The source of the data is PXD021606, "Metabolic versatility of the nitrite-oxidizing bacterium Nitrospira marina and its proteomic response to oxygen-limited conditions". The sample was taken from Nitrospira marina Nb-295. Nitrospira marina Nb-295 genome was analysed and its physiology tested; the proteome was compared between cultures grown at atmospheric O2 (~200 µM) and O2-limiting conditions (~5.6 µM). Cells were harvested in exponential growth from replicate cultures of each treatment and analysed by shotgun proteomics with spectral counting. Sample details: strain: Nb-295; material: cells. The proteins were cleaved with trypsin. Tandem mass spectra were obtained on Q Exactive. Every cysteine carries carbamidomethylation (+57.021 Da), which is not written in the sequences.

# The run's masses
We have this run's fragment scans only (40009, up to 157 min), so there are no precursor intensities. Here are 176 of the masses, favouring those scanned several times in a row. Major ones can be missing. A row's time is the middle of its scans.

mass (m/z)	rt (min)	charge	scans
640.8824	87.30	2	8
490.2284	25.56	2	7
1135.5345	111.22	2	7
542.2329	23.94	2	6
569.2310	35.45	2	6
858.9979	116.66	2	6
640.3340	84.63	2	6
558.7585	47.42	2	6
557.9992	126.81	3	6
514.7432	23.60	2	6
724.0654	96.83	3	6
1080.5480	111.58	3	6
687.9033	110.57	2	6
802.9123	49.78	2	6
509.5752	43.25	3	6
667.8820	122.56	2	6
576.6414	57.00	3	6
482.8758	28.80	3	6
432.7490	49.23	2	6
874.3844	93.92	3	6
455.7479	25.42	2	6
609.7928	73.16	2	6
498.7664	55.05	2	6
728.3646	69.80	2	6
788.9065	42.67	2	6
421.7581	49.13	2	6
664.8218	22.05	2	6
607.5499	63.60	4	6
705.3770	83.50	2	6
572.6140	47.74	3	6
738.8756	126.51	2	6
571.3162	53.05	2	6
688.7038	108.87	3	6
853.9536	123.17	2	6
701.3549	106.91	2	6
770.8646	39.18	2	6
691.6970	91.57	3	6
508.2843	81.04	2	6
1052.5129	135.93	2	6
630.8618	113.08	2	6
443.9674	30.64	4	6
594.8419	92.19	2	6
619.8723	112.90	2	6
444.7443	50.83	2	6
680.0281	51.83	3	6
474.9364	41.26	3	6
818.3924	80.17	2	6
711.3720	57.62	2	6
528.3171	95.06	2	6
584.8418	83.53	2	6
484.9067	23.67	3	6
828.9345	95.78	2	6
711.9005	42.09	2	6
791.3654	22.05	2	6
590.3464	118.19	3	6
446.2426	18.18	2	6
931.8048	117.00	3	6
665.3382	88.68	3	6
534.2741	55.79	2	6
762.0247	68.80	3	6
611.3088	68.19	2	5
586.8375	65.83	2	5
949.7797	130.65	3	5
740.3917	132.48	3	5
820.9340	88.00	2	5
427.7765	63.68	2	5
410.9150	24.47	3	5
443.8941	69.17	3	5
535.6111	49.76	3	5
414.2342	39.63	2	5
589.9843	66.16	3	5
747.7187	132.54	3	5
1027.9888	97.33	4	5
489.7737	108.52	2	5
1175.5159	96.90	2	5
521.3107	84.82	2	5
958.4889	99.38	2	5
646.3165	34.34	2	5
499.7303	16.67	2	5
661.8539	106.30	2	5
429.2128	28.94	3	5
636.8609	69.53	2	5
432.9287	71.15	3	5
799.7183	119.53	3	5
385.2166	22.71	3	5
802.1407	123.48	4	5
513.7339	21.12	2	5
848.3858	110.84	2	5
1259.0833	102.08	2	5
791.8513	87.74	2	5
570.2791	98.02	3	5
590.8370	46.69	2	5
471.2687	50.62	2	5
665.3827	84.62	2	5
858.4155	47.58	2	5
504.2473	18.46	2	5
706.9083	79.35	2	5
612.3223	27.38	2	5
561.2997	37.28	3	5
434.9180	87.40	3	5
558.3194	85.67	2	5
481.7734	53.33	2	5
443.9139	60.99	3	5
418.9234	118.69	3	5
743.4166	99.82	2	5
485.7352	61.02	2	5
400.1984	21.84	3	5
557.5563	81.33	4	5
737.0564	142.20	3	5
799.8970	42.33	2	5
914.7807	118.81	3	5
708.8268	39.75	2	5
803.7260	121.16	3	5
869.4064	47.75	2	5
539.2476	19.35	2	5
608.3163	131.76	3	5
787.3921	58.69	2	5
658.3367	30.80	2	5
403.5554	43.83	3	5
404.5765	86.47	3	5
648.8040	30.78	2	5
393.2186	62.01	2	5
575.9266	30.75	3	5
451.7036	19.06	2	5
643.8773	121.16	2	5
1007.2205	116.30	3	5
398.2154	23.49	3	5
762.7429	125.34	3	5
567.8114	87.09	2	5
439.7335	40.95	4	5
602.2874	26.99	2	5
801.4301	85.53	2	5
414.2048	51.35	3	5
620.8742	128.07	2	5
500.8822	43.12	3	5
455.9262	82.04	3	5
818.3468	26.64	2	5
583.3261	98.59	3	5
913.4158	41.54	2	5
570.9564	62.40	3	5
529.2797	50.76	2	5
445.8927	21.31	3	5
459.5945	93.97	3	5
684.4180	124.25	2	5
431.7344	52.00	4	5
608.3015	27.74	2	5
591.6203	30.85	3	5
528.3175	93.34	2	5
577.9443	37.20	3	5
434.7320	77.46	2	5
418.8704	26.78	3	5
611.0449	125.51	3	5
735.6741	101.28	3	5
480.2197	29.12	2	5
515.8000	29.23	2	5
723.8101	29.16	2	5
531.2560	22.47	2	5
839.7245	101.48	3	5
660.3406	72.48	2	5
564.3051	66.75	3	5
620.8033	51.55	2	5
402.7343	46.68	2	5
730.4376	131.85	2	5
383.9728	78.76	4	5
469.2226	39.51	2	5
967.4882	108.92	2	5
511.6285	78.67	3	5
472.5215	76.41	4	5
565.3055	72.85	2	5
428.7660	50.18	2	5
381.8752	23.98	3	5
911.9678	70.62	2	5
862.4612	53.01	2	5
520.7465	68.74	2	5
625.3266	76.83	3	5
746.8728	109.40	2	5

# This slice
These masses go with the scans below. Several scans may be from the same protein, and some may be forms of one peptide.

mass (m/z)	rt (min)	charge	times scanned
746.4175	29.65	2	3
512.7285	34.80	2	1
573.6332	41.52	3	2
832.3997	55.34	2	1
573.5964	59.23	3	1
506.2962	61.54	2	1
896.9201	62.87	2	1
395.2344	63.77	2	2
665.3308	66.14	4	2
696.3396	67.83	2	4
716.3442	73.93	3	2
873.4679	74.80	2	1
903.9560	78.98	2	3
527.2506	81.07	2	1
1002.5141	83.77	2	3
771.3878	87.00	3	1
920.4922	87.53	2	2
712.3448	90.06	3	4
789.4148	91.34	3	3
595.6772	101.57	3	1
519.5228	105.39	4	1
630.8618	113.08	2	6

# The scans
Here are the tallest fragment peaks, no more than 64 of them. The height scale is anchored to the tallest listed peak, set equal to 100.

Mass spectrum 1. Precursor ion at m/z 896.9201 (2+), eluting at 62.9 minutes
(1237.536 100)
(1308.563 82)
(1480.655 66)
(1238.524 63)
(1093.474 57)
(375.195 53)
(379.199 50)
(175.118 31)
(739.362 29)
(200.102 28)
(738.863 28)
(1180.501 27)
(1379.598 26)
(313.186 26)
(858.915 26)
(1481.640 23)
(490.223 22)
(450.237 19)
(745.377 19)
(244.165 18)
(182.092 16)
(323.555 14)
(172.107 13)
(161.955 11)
Potential peptides:
1. QAITAAGSGCMAAIDAER | 99%
Assigned peaks: y1 at 175.118, y3 at 375.195, y4 at 490.223, y7 at 745.377, y10 at 1093.474, y11 at 1180.501, y12 at 1237.536, y13 at 1308.563, y14 at 1379.598, y15 at 1480.655, b2 at 200.102, b3 at 313.186, b2-H2O at 182.092, b9-H2O at 739.362, a2 at 172.107

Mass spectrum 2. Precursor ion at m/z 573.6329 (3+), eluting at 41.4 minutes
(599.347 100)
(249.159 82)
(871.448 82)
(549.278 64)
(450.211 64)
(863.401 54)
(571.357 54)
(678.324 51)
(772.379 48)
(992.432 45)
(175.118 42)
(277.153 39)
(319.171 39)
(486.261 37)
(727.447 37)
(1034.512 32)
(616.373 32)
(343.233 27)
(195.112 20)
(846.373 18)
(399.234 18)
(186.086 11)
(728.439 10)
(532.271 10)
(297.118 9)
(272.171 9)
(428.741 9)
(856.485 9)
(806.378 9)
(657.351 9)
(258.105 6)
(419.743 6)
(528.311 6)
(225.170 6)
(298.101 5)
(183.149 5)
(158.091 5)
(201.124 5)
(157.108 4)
Potential peptides: unknown

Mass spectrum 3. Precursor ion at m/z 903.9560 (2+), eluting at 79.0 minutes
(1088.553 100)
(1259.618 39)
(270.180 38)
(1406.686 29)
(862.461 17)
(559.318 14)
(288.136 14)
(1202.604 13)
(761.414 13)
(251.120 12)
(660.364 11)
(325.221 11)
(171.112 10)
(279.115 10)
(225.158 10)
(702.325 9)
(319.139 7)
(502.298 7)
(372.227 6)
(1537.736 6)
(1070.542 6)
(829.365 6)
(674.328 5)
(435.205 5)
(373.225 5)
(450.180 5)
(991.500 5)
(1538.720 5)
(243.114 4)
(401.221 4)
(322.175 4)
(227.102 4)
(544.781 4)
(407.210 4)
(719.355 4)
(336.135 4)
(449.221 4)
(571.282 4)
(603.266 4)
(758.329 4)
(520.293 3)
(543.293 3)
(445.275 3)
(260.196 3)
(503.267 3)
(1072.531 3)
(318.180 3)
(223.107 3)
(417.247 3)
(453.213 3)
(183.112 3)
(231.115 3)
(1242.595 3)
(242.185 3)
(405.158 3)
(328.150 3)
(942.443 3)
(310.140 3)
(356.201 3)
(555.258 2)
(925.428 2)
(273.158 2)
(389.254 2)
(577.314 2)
Potential peptides:
1. IGVMFGNPETTTGGNALK | 90%
2. LGVMFGNPETTTGGNALK | 10%
The I/L forms fit the peaks equally well.
Assigned peaks under the best match: y2 at 260.196, y4 at 445.275, y5 at 502.298, y6 at 559.318, y7 at 660.364, y8 at 761.414, y9 at 862.461, y10 at 991.500, y11 at 1088.553, y11^2 at 544.781, y12 at 1202.604, y13 at 1259.618, y14 at 1406.686, y15 at 1537.736, b2 at 171.112, b3 at 270.180, b4 at 401.221, b7 at 719.355, y11-H2O at 1070.542, y13-NH3 at 1242.595, b7-NH3 at 702.325, a3 at 242.185, a4 at 373.225, internal PE at 227.102, internal VM at 231.115, internal MF-CO at 251.120, internal MF at 279.115, internal GVM at 288.136, internal PET-H2O at 310.140, internal FGN at 319.139, internal PET at 328.150, internal MFG at 336.135, internal GVMF at 435.205, internal MFGN at 450.180

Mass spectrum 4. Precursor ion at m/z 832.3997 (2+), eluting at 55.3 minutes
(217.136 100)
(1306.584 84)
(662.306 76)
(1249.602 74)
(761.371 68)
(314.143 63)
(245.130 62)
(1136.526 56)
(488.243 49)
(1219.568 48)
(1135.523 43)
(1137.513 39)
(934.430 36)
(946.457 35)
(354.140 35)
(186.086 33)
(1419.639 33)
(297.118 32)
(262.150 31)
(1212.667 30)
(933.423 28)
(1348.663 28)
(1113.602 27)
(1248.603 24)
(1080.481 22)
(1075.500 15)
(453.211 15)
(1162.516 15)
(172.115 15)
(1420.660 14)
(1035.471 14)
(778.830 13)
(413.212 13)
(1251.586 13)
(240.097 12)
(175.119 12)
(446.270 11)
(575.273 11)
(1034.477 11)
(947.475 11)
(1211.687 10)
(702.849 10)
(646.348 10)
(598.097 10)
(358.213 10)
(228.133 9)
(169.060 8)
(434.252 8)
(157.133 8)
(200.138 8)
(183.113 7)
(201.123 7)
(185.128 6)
Potential peptides: not identified

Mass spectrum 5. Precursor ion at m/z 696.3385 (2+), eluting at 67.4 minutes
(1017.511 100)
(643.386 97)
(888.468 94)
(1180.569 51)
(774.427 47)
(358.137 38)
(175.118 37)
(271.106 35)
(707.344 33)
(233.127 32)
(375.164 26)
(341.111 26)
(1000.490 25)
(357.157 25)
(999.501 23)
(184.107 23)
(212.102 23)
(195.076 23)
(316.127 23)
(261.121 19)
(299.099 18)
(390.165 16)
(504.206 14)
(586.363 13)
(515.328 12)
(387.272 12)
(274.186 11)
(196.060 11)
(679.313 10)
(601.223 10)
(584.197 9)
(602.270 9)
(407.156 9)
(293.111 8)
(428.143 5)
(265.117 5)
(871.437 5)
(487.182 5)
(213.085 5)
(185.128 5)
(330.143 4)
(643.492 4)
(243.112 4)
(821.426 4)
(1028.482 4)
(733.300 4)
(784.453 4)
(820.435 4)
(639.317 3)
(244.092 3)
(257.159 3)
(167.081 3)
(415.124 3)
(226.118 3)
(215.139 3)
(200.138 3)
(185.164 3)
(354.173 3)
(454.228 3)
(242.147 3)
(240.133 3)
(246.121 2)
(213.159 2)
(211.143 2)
Potential peptides:
1. NPYENMGAQLVR | 99%
Assigned peaks: y1 at 175.118, y2 at 274.186, y3 at 387.272, y4 at 515.328, y5 at 586.363, y6 at 643.386, y7 at 774.427, y8 at 888.468, y9 at 1017.511, y10 at 1180.569, y11^2 at 639.317, b2 at 212.102, b3 at 375.164, b4 at 504.206, y2-NH3 at 257.159, y8-NH3 at 871.437, y9-H2O at 999.501, y9-NH3 at 1000.490, b2-NH3 at 195.076, b3-H2O at 357.157, b3-NH3 at 358.137, b4-NH3 at 487.182, b5-NH3 at 601.223, a2 at 184.107, internal LV-CO at 185.164, internal LV at 213.159, internal PY-CO at 233.127, internal QL at 242.147, internal EN at 244.092, internal PY at 261.121, internal YE-CO at 265.117, internal YE at 293.111, internal PYE at 390.165, internal YEN at 407.156

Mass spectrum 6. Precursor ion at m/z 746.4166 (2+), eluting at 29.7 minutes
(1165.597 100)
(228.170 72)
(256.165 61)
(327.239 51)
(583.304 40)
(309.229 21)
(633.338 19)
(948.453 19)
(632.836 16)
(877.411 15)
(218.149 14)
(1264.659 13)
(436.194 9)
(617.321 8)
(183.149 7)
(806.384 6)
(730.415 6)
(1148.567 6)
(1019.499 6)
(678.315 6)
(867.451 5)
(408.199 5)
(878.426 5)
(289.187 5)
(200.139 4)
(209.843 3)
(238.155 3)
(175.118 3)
Potential peptides: not identified

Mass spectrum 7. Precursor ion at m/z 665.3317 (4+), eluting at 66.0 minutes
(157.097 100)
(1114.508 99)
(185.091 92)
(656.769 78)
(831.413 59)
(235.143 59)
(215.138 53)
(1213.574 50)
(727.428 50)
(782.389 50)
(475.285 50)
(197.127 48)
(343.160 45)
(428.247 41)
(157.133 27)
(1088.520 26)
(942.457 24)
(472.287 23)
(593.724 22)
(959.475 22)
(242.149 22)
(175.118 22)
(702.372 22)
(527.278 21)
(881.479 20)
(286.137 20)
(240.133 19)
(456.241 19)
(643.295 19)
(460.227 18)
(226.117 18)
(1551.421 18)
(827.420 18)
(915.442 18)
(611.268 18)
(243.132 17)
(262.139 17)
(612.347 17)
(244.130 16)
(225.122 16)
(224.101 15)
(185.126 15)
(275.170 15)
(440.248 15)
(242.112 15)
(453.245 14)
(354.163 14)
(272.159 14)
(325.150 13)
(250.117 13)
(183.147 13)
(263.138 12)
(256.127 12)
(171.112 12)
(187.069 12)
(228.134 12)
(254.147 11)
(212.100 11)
Potential peptides:
1. SPTGIAVDKDGNIYVADTDNHSIQK | 90%
Assigned peaks: y2 at 275.170, y4 at 475.285, y5 at 612.347, y8 at 942.457, b2 at 185.091, b3 at 286.137, b4 at 343.160, b5 at 456.241, b6 at 527.278, b4-H2O at 325.150, a2 at 157.097, a5 at 428.247, internal GIA at 242.149, internal TGI-H2O at 254.147, internal PTG at 256.127, internal TGI at 272.159, internal PTGIA at 440.248

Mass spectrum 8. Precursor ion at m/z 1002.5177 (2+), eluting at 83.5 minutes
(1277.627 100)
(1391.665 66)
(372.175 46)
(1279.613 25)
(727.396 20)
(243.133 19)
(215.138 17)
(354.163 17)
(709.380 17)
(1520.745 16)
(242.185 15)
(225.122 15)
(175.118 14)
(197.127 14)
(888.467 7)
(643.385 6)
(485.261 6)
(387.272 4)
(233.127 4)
Against scan 5, the neutral mass is about 612.36 Da heavier. The peaks in common include that scan's y1, y3, y6 and y8.
Potential peptides:
1. E[Methyl]VELKNPYENMGAQLVR | 85%
Assigned peaks: y1 at 175.118, y3 at 387.272, y6 at 643.385, y8 at 888.467, y11 at 1277.627, y12 at 1391.665, b2 at 243.133, b3 at 372.175, b4 at 485.261, b6 at 727.396, b2-H2O at 225.122, b3-H2O at 354.163, b6-H2O at 709.380, a2 at 215.138, internal LK at 242.185

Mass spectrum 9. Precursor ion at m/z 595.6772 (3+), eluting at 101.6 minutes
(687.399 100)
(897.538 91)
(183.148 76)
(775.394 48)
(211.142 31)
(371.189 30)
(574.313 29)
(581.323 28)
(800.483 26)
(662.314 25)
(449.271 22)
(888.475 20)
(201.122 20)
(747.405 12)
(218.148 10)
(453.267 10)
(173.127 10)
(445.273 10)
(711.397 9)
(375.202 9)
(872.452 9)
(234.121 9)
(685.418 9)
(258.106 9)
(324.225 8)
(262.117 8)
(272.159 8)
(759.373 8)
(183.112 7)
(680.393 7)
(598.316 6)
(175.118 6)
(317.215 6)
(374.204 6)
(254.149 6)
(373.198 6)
Potential peptides:
1. ISSMKDLLPILEQVAK | 99%
Assigned peaks: y2 at 218.148, y3 at 317.215, y4 at 445.273, y5 at 574.313, y6 at 687.399, y7 at 800.483, y8 at 897.538, y8^2 at 449.271, b2 at 201.122, b6 at 662.314, b7 at 775.394, b8 at 888.475, b2-H2O at 183.112, a2 at 173.127, a7 at 747.405, internal LP-CO at 183.148, internal LP at 211.142, internal EQ at 258.106, internal LLP at 324.225, internal LEQ at 371.189, internal PILE at 453.267, internal PILEQ at 581.323, internal PILEQV at 680.393

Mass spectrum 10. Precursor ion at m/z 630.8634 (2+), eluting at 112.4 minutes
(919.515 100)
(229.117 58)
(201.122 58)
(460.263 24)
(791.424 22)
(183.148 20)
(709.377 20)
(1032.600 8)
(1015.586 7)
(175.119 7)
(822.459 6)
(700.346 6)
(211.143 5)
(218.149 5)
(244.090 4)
Potential peptides:
1. DLLPILEQVAK + a sodium ion in place of a proton (+21.982 Da) (site open) | 90%
Assigned peaks: y2 at 218.149, y6 at 709.377, y7 at 822.459, y8 at 919.515, y8^2 at 460.263, y9 at 1032.600, b2 at 229.117, a2 at 201.122, internal LP-CO at 183.148, internal LP at 211.143

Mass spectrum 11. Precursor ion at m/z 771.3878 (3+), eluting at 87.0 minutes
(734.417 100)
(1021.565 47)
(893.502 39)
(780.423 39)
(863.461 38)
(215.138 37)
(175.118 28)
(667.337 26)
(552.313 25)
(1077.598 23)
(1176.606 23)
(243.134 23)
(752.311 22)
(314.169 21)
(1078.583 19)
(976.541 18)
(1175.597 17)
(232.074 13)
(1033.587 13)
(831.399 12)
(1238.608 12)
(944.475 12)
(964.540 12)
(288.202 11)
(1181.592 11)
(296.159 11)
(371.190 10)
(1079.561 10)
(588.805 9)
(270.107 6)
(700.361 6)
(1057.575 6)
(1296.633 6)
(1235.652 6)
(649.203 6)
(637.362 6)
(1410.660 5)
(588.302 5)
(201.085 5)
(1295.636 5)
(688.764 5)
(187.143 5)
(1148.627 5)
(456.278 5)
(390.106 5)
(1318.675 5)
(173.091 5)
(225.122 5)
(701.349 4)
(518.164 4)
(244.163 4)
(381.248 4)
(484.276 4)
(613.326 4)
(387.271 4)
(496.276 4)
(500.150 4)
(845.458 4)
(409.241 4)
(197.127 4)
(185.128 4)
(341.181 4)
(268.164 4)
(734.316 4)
Potential peptides:
1. EIALSSGSACTSATLEPSYVLR | 99%
Assigned peaks: y1 at 175.118, y2 at 288.202, y3 at 387.271, y5 at 637.362, y6 at 734.417, y7 at 863.461, y8 at 976.541, y9 at 1077.598, y10 at 1148.627, y11 at 1235.652, b2 at 243.134, b3 at 314.169, y7-H2O at 845.458, b2-H2O at 225.122, b3-H2O at 296.159, b4-H2O at 409.241, b5-H2O at 496.276, a2 at 215.138, internal AT at 173.091, internal IA at 185.128, internal AC at 232.074

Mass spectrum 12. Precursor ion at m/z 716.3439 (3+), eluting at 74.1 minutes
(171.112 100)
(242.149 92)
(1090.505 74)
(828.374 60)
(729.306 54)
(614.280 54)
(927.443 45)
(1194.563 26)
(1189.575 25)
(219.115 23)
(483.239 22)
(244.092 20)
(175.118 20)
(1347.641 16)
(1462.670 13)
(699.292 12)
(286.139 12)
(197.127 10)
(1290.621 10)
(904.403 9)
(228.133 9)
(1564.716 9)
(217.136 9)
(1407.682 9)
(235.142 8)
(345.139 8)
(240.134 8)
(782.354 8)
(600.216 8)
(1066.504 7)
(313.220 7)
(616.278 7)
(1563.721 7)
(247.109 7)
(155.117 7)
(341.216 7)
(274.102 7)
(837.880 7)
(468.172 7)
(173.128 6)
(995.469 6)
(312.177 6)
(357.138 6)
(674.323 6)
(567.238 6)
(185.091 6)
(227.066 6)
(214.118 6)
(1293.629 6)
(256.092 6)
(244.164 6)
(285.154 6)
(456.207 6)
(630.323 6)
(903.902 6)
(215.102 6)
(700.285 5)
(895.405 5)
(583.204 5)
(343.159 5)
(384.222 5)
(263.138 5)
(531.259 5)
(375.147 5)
Potential peptides: no reliable match

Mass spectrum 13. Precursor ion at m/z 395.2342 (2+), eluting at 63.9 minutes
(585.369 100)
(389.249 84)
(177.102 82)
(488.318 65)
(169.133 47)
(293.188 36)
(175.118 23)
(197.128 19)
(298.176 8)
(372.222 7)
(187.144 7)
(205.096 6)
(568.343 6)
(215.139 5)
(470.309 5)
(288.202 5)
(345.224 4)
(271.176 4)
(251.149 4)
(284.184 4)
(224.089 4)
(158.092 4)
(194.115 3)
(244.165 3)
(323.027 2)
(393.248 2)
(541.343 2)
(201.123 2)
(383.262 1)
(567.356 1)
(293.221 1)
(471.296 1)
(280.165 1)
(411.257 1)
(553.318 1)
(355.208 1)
Potential peptides:
1. GFPVTIR | 90%
Assigned peaks: y1 at 175.118, y2 at 288.202, y3 at 389.249, y4 at 488.318, y5 at 585.369, y5^2 at 293.188, b2 at 205.096, y1-NH3 at 158.092, y2-NH3 at 271.176, y3-NH3 at 372.222, y4-H2O at 470.309, y5-H2O at 567.356, y5-NH3 at 568.343, y5-H2O^2 at 284.184, a2 at 177.102, internal PV-CO at 169.133, internal TI-CO at 187.144, internal PV at 197.128, internal VT at 201.123, internal TI at 215.139, internal PVT-H2O at 280.165, internal PVT at 298.176, internal PVTI at 411.257

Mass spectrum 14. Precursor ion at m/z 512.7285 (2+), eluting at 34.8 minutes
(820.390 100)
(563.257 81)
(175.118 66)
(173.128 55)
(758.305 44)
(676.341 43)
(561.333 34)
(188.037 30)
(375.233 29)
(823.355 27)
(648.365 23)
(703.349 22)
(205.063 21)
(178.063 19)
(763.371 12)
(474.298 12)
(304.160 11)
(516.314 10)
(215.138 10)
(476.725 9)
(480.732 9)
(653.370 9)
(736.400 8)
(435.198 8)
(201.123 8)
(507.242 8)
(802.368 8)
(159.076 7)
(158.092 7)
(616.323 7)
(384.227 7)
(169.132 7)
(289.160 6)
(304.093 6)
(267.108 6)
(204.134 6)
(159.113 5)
Potential peptides:
1. GM[Oxidation]GSIGAMER | 99%
Assigned peaks: y1 at 175.118, y2 at 304.160, y3 at 435.198, y5 at 563.257, y6 at 676.341, y7 at 763.371, y8 at 820.390, b2 at 205.063, y1-NH3 at 158.092, prec-CH4SO^2 at 480.732, internal SI-CO at 173.128, internal SI at 201.123

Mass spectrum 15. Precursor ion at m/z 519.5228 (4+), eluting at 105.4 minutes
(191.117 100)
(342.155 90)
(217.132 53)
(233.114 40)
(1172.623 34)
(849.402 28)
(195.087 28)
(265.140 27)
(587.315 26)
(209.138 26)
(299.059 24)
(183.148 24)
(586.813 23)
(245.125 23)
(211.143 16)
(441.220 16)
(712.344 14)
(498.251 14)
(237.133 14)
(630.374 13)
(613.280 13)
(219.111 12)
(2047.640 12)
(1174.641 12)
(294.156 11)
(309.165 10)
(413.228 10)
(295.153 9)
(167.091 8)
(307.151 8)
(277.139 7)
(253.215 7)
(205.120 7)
Potential peptides:
1. AFFGHVPFPLLHVDTSYK | 90%
Assigned peaks: y4 at 498.251, y5 at 613.280, y6 at 712.344, y7 at 849.402, y10 at 1172.623, y10^2 at 586.813, b2 at 219.111, a2 at 191.117, internal GHV at 294.156, internal FGH at 342.155, internal FGHV at 441.220, y10^2 iso1 at 587.315

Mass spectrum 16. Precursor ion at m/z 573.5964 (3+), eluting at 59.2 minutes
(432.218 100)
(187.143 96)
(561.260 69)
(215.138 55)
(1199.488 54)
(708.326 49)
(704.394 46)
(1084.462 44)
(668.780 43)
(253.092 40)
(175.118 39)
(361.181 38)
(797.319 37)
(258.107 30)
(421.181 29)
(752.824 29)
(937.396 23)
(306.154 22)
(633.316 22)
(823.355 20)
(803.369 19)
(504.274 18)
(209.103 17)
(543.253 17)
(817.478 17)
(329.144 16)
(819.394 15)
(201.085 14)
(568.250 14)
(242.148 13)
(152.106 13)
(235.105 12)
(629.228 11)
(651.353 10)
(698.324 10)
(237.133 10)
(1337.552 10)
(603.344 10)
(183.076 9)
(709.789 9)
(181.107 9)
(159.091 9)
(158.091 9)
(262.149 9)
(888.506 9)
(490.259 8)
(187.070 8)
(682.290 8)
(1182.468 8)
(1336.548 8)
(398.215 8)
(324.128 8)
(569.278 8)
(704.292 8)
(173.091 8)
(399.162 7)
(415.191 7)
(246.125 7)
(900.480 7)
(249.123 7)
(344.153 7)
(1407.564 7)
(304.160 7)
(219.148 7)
Potential peptides:
1. ITPAHDFNDFEAGER | 99%
Assigned peaks: y1 at 175.118, y2 at 304.160, y3 at 361.181, y4 at 432.218, y5 at 561.260, y6 at 708.326, y7 at 823.355, y8 at 937.396, y9 at 1084.462, y10 at 1199.488, y11 at 1336.548, y11^2 at 668.780, y12^2 at 704.292, y13^2 at 752.824, b2 at 215.138, y1-NH3 at 158.091, y3-NH3 at 344.153, y4-NH3 at 415.191, y5-H2O at 543.253, y10-NH3 at 1182.468, a2 at 187.143, internal EA-CO at 173.091, internal AH-CO at 181.107, internal EA-H2O at 183.076, internal GE at 187.070, internal EA at 201.085, internal AH at 209.103, internal HD at 253.092, internal EAG at 258.107, internal PAH at 306.154, internal AHD at 324.128, internal PAHD at 421.181, internal PAHDF at 568.250, internal PAHDFN at 682.290, y11 iso1 at 1337.552

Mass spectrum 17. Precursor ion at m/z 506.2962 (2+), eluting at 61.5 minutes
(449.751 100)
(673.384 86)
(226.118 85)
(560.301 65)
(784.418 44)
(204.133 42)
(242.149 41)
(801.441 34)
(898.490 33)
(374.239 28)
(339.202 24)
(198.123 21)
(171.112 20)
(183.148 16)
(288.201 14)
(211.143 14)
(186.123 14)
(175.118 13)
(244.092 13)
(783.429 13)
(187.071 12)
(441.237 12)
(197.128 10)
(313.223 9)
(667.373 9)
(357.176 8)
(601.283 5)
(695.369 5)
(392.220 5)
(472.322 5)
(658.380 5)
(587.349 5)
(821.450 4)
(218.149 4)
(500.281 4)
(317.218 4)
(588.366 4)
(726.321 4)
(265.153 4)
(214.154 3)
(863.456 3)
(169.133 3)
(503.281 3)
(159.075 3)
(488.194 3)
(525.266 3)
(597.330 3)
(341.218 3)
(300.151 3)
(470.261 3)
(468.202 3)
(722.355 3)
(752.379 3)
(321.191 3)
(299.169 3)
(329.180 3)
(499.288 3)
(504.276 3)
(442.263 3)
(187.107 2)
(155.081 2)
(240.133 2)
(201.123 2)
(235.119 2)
Potential peptides:
1. IPQLGEGLGK | 35%
2. LPQLGEGLGK | 30%
3. LPQLGEGIGK | 30%
The I/L forms fit the peaks equally well.
Assigned peaks under the best match: y2 at 204.133, y3 at 317.218, y4 at 374.239, y5 at 503.281, y6 at 560.301, y7 at 673.384, y8 at 801.441, y9 at 898.490, y9^2 at 449.751, b2 at 211.143, b3 at 339.202, b7 at 695.369, y2-H2O at 186.123, y2-NH3 at 187.107, y8-H2O at 783.429, y8-NH3 at 784.418, y8-H2O^2 at 392.220, y9-NH3^2 at 441.237, b3-H2O at 321.191, a2 at 183.148, a7 at 667.373, internal GE-CO at 159.075, internal LG at 171.112, internal GE at 187.071, internal PQ-CO at 198.123, internal QL-CO at 214.154, internal PQ at 226.118, internal QL at 242.149, internal GEG at 244.092, internal QLG at 299.169, internal LGEG at 357.176, internal PQLGE at 525.266

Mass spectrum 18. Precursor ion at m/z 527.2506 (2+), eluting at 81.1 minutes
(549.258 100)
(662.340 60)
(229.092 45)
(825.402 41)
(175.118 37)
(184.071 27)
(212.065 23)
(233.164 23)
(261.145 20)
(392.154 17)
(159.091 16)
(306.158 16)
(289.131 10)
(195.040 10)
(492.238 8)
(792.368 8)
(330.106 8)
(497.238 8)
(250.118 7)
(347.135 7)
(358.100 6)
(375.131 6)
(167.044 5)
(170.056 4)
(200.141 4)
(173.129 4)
Potential peptides:
1. NNYLGWMR | 99%
Assigned peaks: y1 at 175.118, y2 at 306.158, y3 at 492.238, y4 at 549.258, y5 at 662.340, y6 at 825.402, b2 at 229.092, b3 at 392.154, y2-NH3 at 289.131, b2-NH3 at 212.065, b3-NH3 at 375.131, immonium W at 159.091

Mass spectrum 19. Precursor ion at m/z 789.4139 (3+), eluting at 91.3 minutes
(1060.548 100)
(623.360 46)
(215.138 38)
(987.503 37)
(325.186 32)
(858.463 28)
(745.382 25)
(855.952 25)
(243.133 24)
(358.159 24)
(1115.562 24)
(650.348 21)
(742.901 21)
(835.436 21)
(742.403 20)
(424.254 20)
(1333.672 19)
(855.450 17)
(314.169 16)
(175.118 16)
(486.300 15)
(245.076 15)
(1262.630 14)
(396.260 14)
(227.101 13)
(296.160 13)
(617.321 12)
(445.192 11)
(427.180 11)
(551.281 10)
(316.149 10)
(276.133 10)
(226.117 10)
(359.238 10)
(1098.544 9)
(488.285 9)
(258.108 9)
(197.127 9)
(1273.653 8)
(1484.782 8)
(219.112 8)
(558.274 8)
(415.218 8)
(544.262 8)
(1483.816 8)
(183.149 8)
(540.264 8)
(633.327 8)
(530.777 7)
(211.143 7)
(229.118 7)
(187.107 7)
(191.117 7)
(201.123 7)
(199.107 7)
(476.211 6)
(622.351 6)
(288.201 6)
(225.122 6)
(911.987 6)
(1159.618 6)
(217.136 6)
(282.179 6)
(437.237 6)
Potential peptides:
1. ISLDELPDPINVPQPDHPTIR | 99%
Assigned peaks: y1 at 175.118, y2 at 288.201, y4 at 486.300, y5 at 623.360, y7 at 835.436, y9 at 1060.548, y9^2 at 530.777, y10 at 1159.618, y11 at 1273.653, y13^2 at 742.403, b2 at 201.123, b5 at 558.274, b5-H2O at 540.264, internal SLD at 316.149, internal PIN at 325.186, internal LDE at 358.159, internal PINV at 424.254, internal SLDE at 445.192, y13^2 iso1 at 742.901

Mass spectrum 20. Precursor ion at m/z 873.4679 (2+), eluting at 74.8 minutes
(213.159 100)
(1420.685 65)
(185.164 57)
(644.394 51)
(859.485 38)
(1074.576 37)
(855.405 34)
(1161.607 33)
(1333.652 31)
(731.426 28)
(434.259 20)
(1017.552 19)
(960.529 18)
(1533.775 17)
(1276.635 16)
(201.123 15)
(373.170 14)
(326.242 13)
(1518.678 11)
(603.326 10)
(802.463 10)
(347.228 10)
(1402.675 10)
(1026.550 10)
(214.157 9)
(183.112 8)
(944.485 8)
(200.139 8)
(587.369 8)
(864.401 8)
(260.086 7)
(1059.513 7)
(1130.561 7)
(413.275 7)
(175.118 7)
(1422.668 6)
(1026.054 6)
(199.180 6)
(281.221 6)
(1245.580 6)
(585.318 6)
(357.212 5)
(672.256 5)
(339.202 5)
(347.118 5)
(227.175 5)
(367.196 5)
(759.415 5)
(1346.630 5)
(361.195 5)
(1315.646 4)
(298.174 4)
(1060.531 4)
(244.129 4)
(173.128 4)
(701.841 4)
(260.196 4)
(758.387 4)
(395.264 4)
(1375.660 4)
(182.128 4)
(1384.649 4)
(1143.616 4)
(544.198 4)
Potential peptides:
1. VLISGDSGGTGASPLSSIK | 99%
Assigned peaks: y2 at 260.196, y3 at 347.228, y4 at 434.259, y6 at 644.394, y7 at 731.426, y8 at 802.463, y9 at 859.485, y10 at 960.529, y11 at 1017.552, y12 at 1074.576, y13 at 1161.607, y14 at 1276.635, y15 at 1333.652, y16 at 1420.685, y17 at 1533.775, b2 at 213.159, b3 at 326.242, b4 at 413.275, b6 at 585.318, y15-H2O at 1315.646, y16-H2O at 1402.675, y16-H2O^2 at 701.841, y17-H2O^2 at 758.387, b4-H2O at 395.264, a2 at 185.164, internal IS-CO at 173.128, internal IS-H2O at 183.112, internal LI-CO at 199.180, internal IS at 201.123, internal LI at 227.175, internal SGD at 260.086, internal SPL at 298.174, internal SGDS at 347.118, internal ISGD at 373.170

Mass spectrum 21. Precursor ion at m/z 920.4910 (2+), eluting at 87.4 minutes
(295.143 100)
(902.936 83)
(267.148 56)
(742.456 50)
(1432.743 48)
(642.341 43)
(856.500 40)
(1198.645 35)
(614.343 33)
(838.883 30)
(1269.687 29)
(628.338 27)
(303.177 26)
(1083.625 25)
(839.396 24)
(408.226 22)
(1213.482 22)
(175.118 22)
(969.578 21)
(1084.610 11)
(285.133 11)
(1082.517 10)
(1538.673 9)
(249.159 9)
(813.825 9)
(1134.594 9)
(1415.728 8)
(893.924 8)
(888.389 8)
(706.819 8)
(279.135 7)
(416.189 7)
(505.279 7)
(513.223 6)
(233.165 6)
Potential peptides:
1. FFLYADNLNPTQLKR | 99%
Assigned peaks: y1 at 175.118, y6 at 742.456, y7 at 856.500, y8 at 969.578, y9 at 1083.625, y10 at 1198.645, y11 at 1269.687, y12 at 1432.743, b2 at 295.143, b3 at 408.226, y12-NH3 at 1415.728, a2 at 267.148

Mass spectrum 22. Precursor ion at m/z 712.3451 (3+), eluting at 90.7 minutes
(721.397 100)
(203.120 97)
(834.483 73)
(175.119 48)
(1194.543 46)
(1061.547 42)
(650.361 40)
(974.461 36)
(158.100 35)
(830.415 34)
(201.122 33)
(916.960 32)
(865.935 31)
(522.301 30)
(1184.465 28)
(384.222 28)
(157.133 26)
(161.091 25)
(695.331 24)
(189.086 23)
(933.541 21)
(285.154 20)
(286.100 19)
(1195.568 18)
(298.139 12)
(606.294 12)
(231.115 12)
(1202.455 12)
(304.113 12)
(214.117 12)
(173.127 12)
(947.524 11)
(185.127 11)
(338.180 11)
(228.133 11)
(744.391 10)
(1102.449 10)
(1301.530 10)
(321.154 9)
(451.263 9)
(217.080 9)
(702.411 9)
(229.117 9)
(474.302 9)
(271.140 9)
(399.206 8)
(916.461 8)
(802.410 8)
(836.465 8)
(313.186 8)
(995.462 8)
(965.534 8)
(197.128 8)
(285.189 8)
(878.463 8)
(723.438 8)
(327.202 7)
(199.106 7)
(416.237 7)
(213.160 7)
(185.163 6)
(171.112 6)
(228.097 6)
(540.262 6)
Potential peptides:
1. TSDTAGDGTTTATVLAQAIYR with a sodium ion in place of a proton (+21.982 Da); the site is not settled | 90%
Assigned peaks: y1 at 175.119, y2 at 338.180, y3 at 451.263, y4 at 522.301, y5 at 650.361, y6 at 721.397, y7 at 834.483, y8 at 933.541, y16^2 at 830.415, y17^2 at 865.935, y18^2 at 916.461, b2 at 189.086, b3 at 304.113, b13 at 1202.455, b14 at 1301.530, y2-NH3 at 321.154, b3-H2O at 286.100, b13-H2O at 1184.465, a2 at 161.091, internal LA-CO at 157.133, internal TV-CO at 173.127, internal LA at 185.127, internal VL-CO at 185.163, internal TV at 201.122, internal VL at 213.160, internal DT at 217.080, internal AQA at 271.140, internal LAQ at 313.186, internal LAQA at 384.222

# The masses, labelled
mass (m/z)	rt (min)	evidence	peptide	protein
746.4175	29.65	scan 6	no label	-
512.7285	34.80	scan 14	GM[Oxidation]GSIGAMER	guaB
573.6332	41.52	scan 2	no label	-
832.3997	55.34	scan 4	no label	-
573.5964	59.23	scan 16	ITPAHDFNDFEAGER	valS
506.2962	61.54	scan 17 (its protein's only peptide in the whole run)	IPQLGEGLGK (I or L uncertain)	tatA3 (rests on one peptide)
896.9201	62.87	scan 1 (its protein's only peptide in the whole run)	QAITAAGSGCMAAIDAER	trxB (rests on one peptide)
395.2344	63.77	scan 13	GFPVTIR	ppdK
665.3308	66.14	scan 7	SPTGIAVDKDGNIYVADTDNHSIQK	Putative NHL repeat protein (B3U4K9)
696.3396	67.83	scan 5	NPYENMGAQLVR	groEL
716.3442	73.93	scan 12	no label	-
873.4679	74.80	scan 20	VLISGDSGGTGASPLSSIK	gltB
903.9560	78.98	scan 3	IGVMFGNPETTTGGNALK	recA
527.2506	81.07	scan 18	NNYLGWMR	valS
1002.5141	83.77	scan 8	E[Methyl]VELKNPYENMGAQLVR	groEL
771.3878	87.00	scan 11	EIALSSGSACTSATLEPSYVLR	iscS
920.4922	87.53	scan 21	FFLYADNLNPTQLKR	Gamma-glutamylcyclotransferase (A0A0K2GB37)
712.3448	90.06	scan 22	TSDTAGDGTTTATVLAQAIYR plus a sodium ion in place of a proton (+21.982 Da), site not determined	groEL
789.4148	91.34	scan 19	ISLDELPDPINVPQPDHPTIR	gltB
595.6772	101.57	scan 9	ISSMKDLLPILEQVAK	groEL
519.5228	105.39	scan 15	AFFGHVPFPLLHVDTSYK	cysD
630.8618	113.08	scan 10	DLLPILEQVAK with a sodium ion in place of a proton (+21.982 Da) (unlocalised)	groEL

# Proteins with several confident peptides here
- Scans 5, 8, 9, 10 and 22: 5 peptides of Chaperonin GroEL (groEL, A0A0K2G9S5, Nitrospira moscoviensis). These scans cover residues 58-74, 80-100 and 226-241 of its 545 residues.
- Scans 16 and 18: 2 peptides of Valine--tRNA ligase (valS, A0ABM8R2G2, Nitrospira defluvii). These scans cover residues 278-292 and 401-408 of its 920 residues.
- Scans 19 and 20: 2 peptides of Glutamate synthase subunit GltB (gltB, A0ABM8RF61, Nitrospira defluvii). These scans cover residues 448-468 and 1047-1065 of its 1506 residues.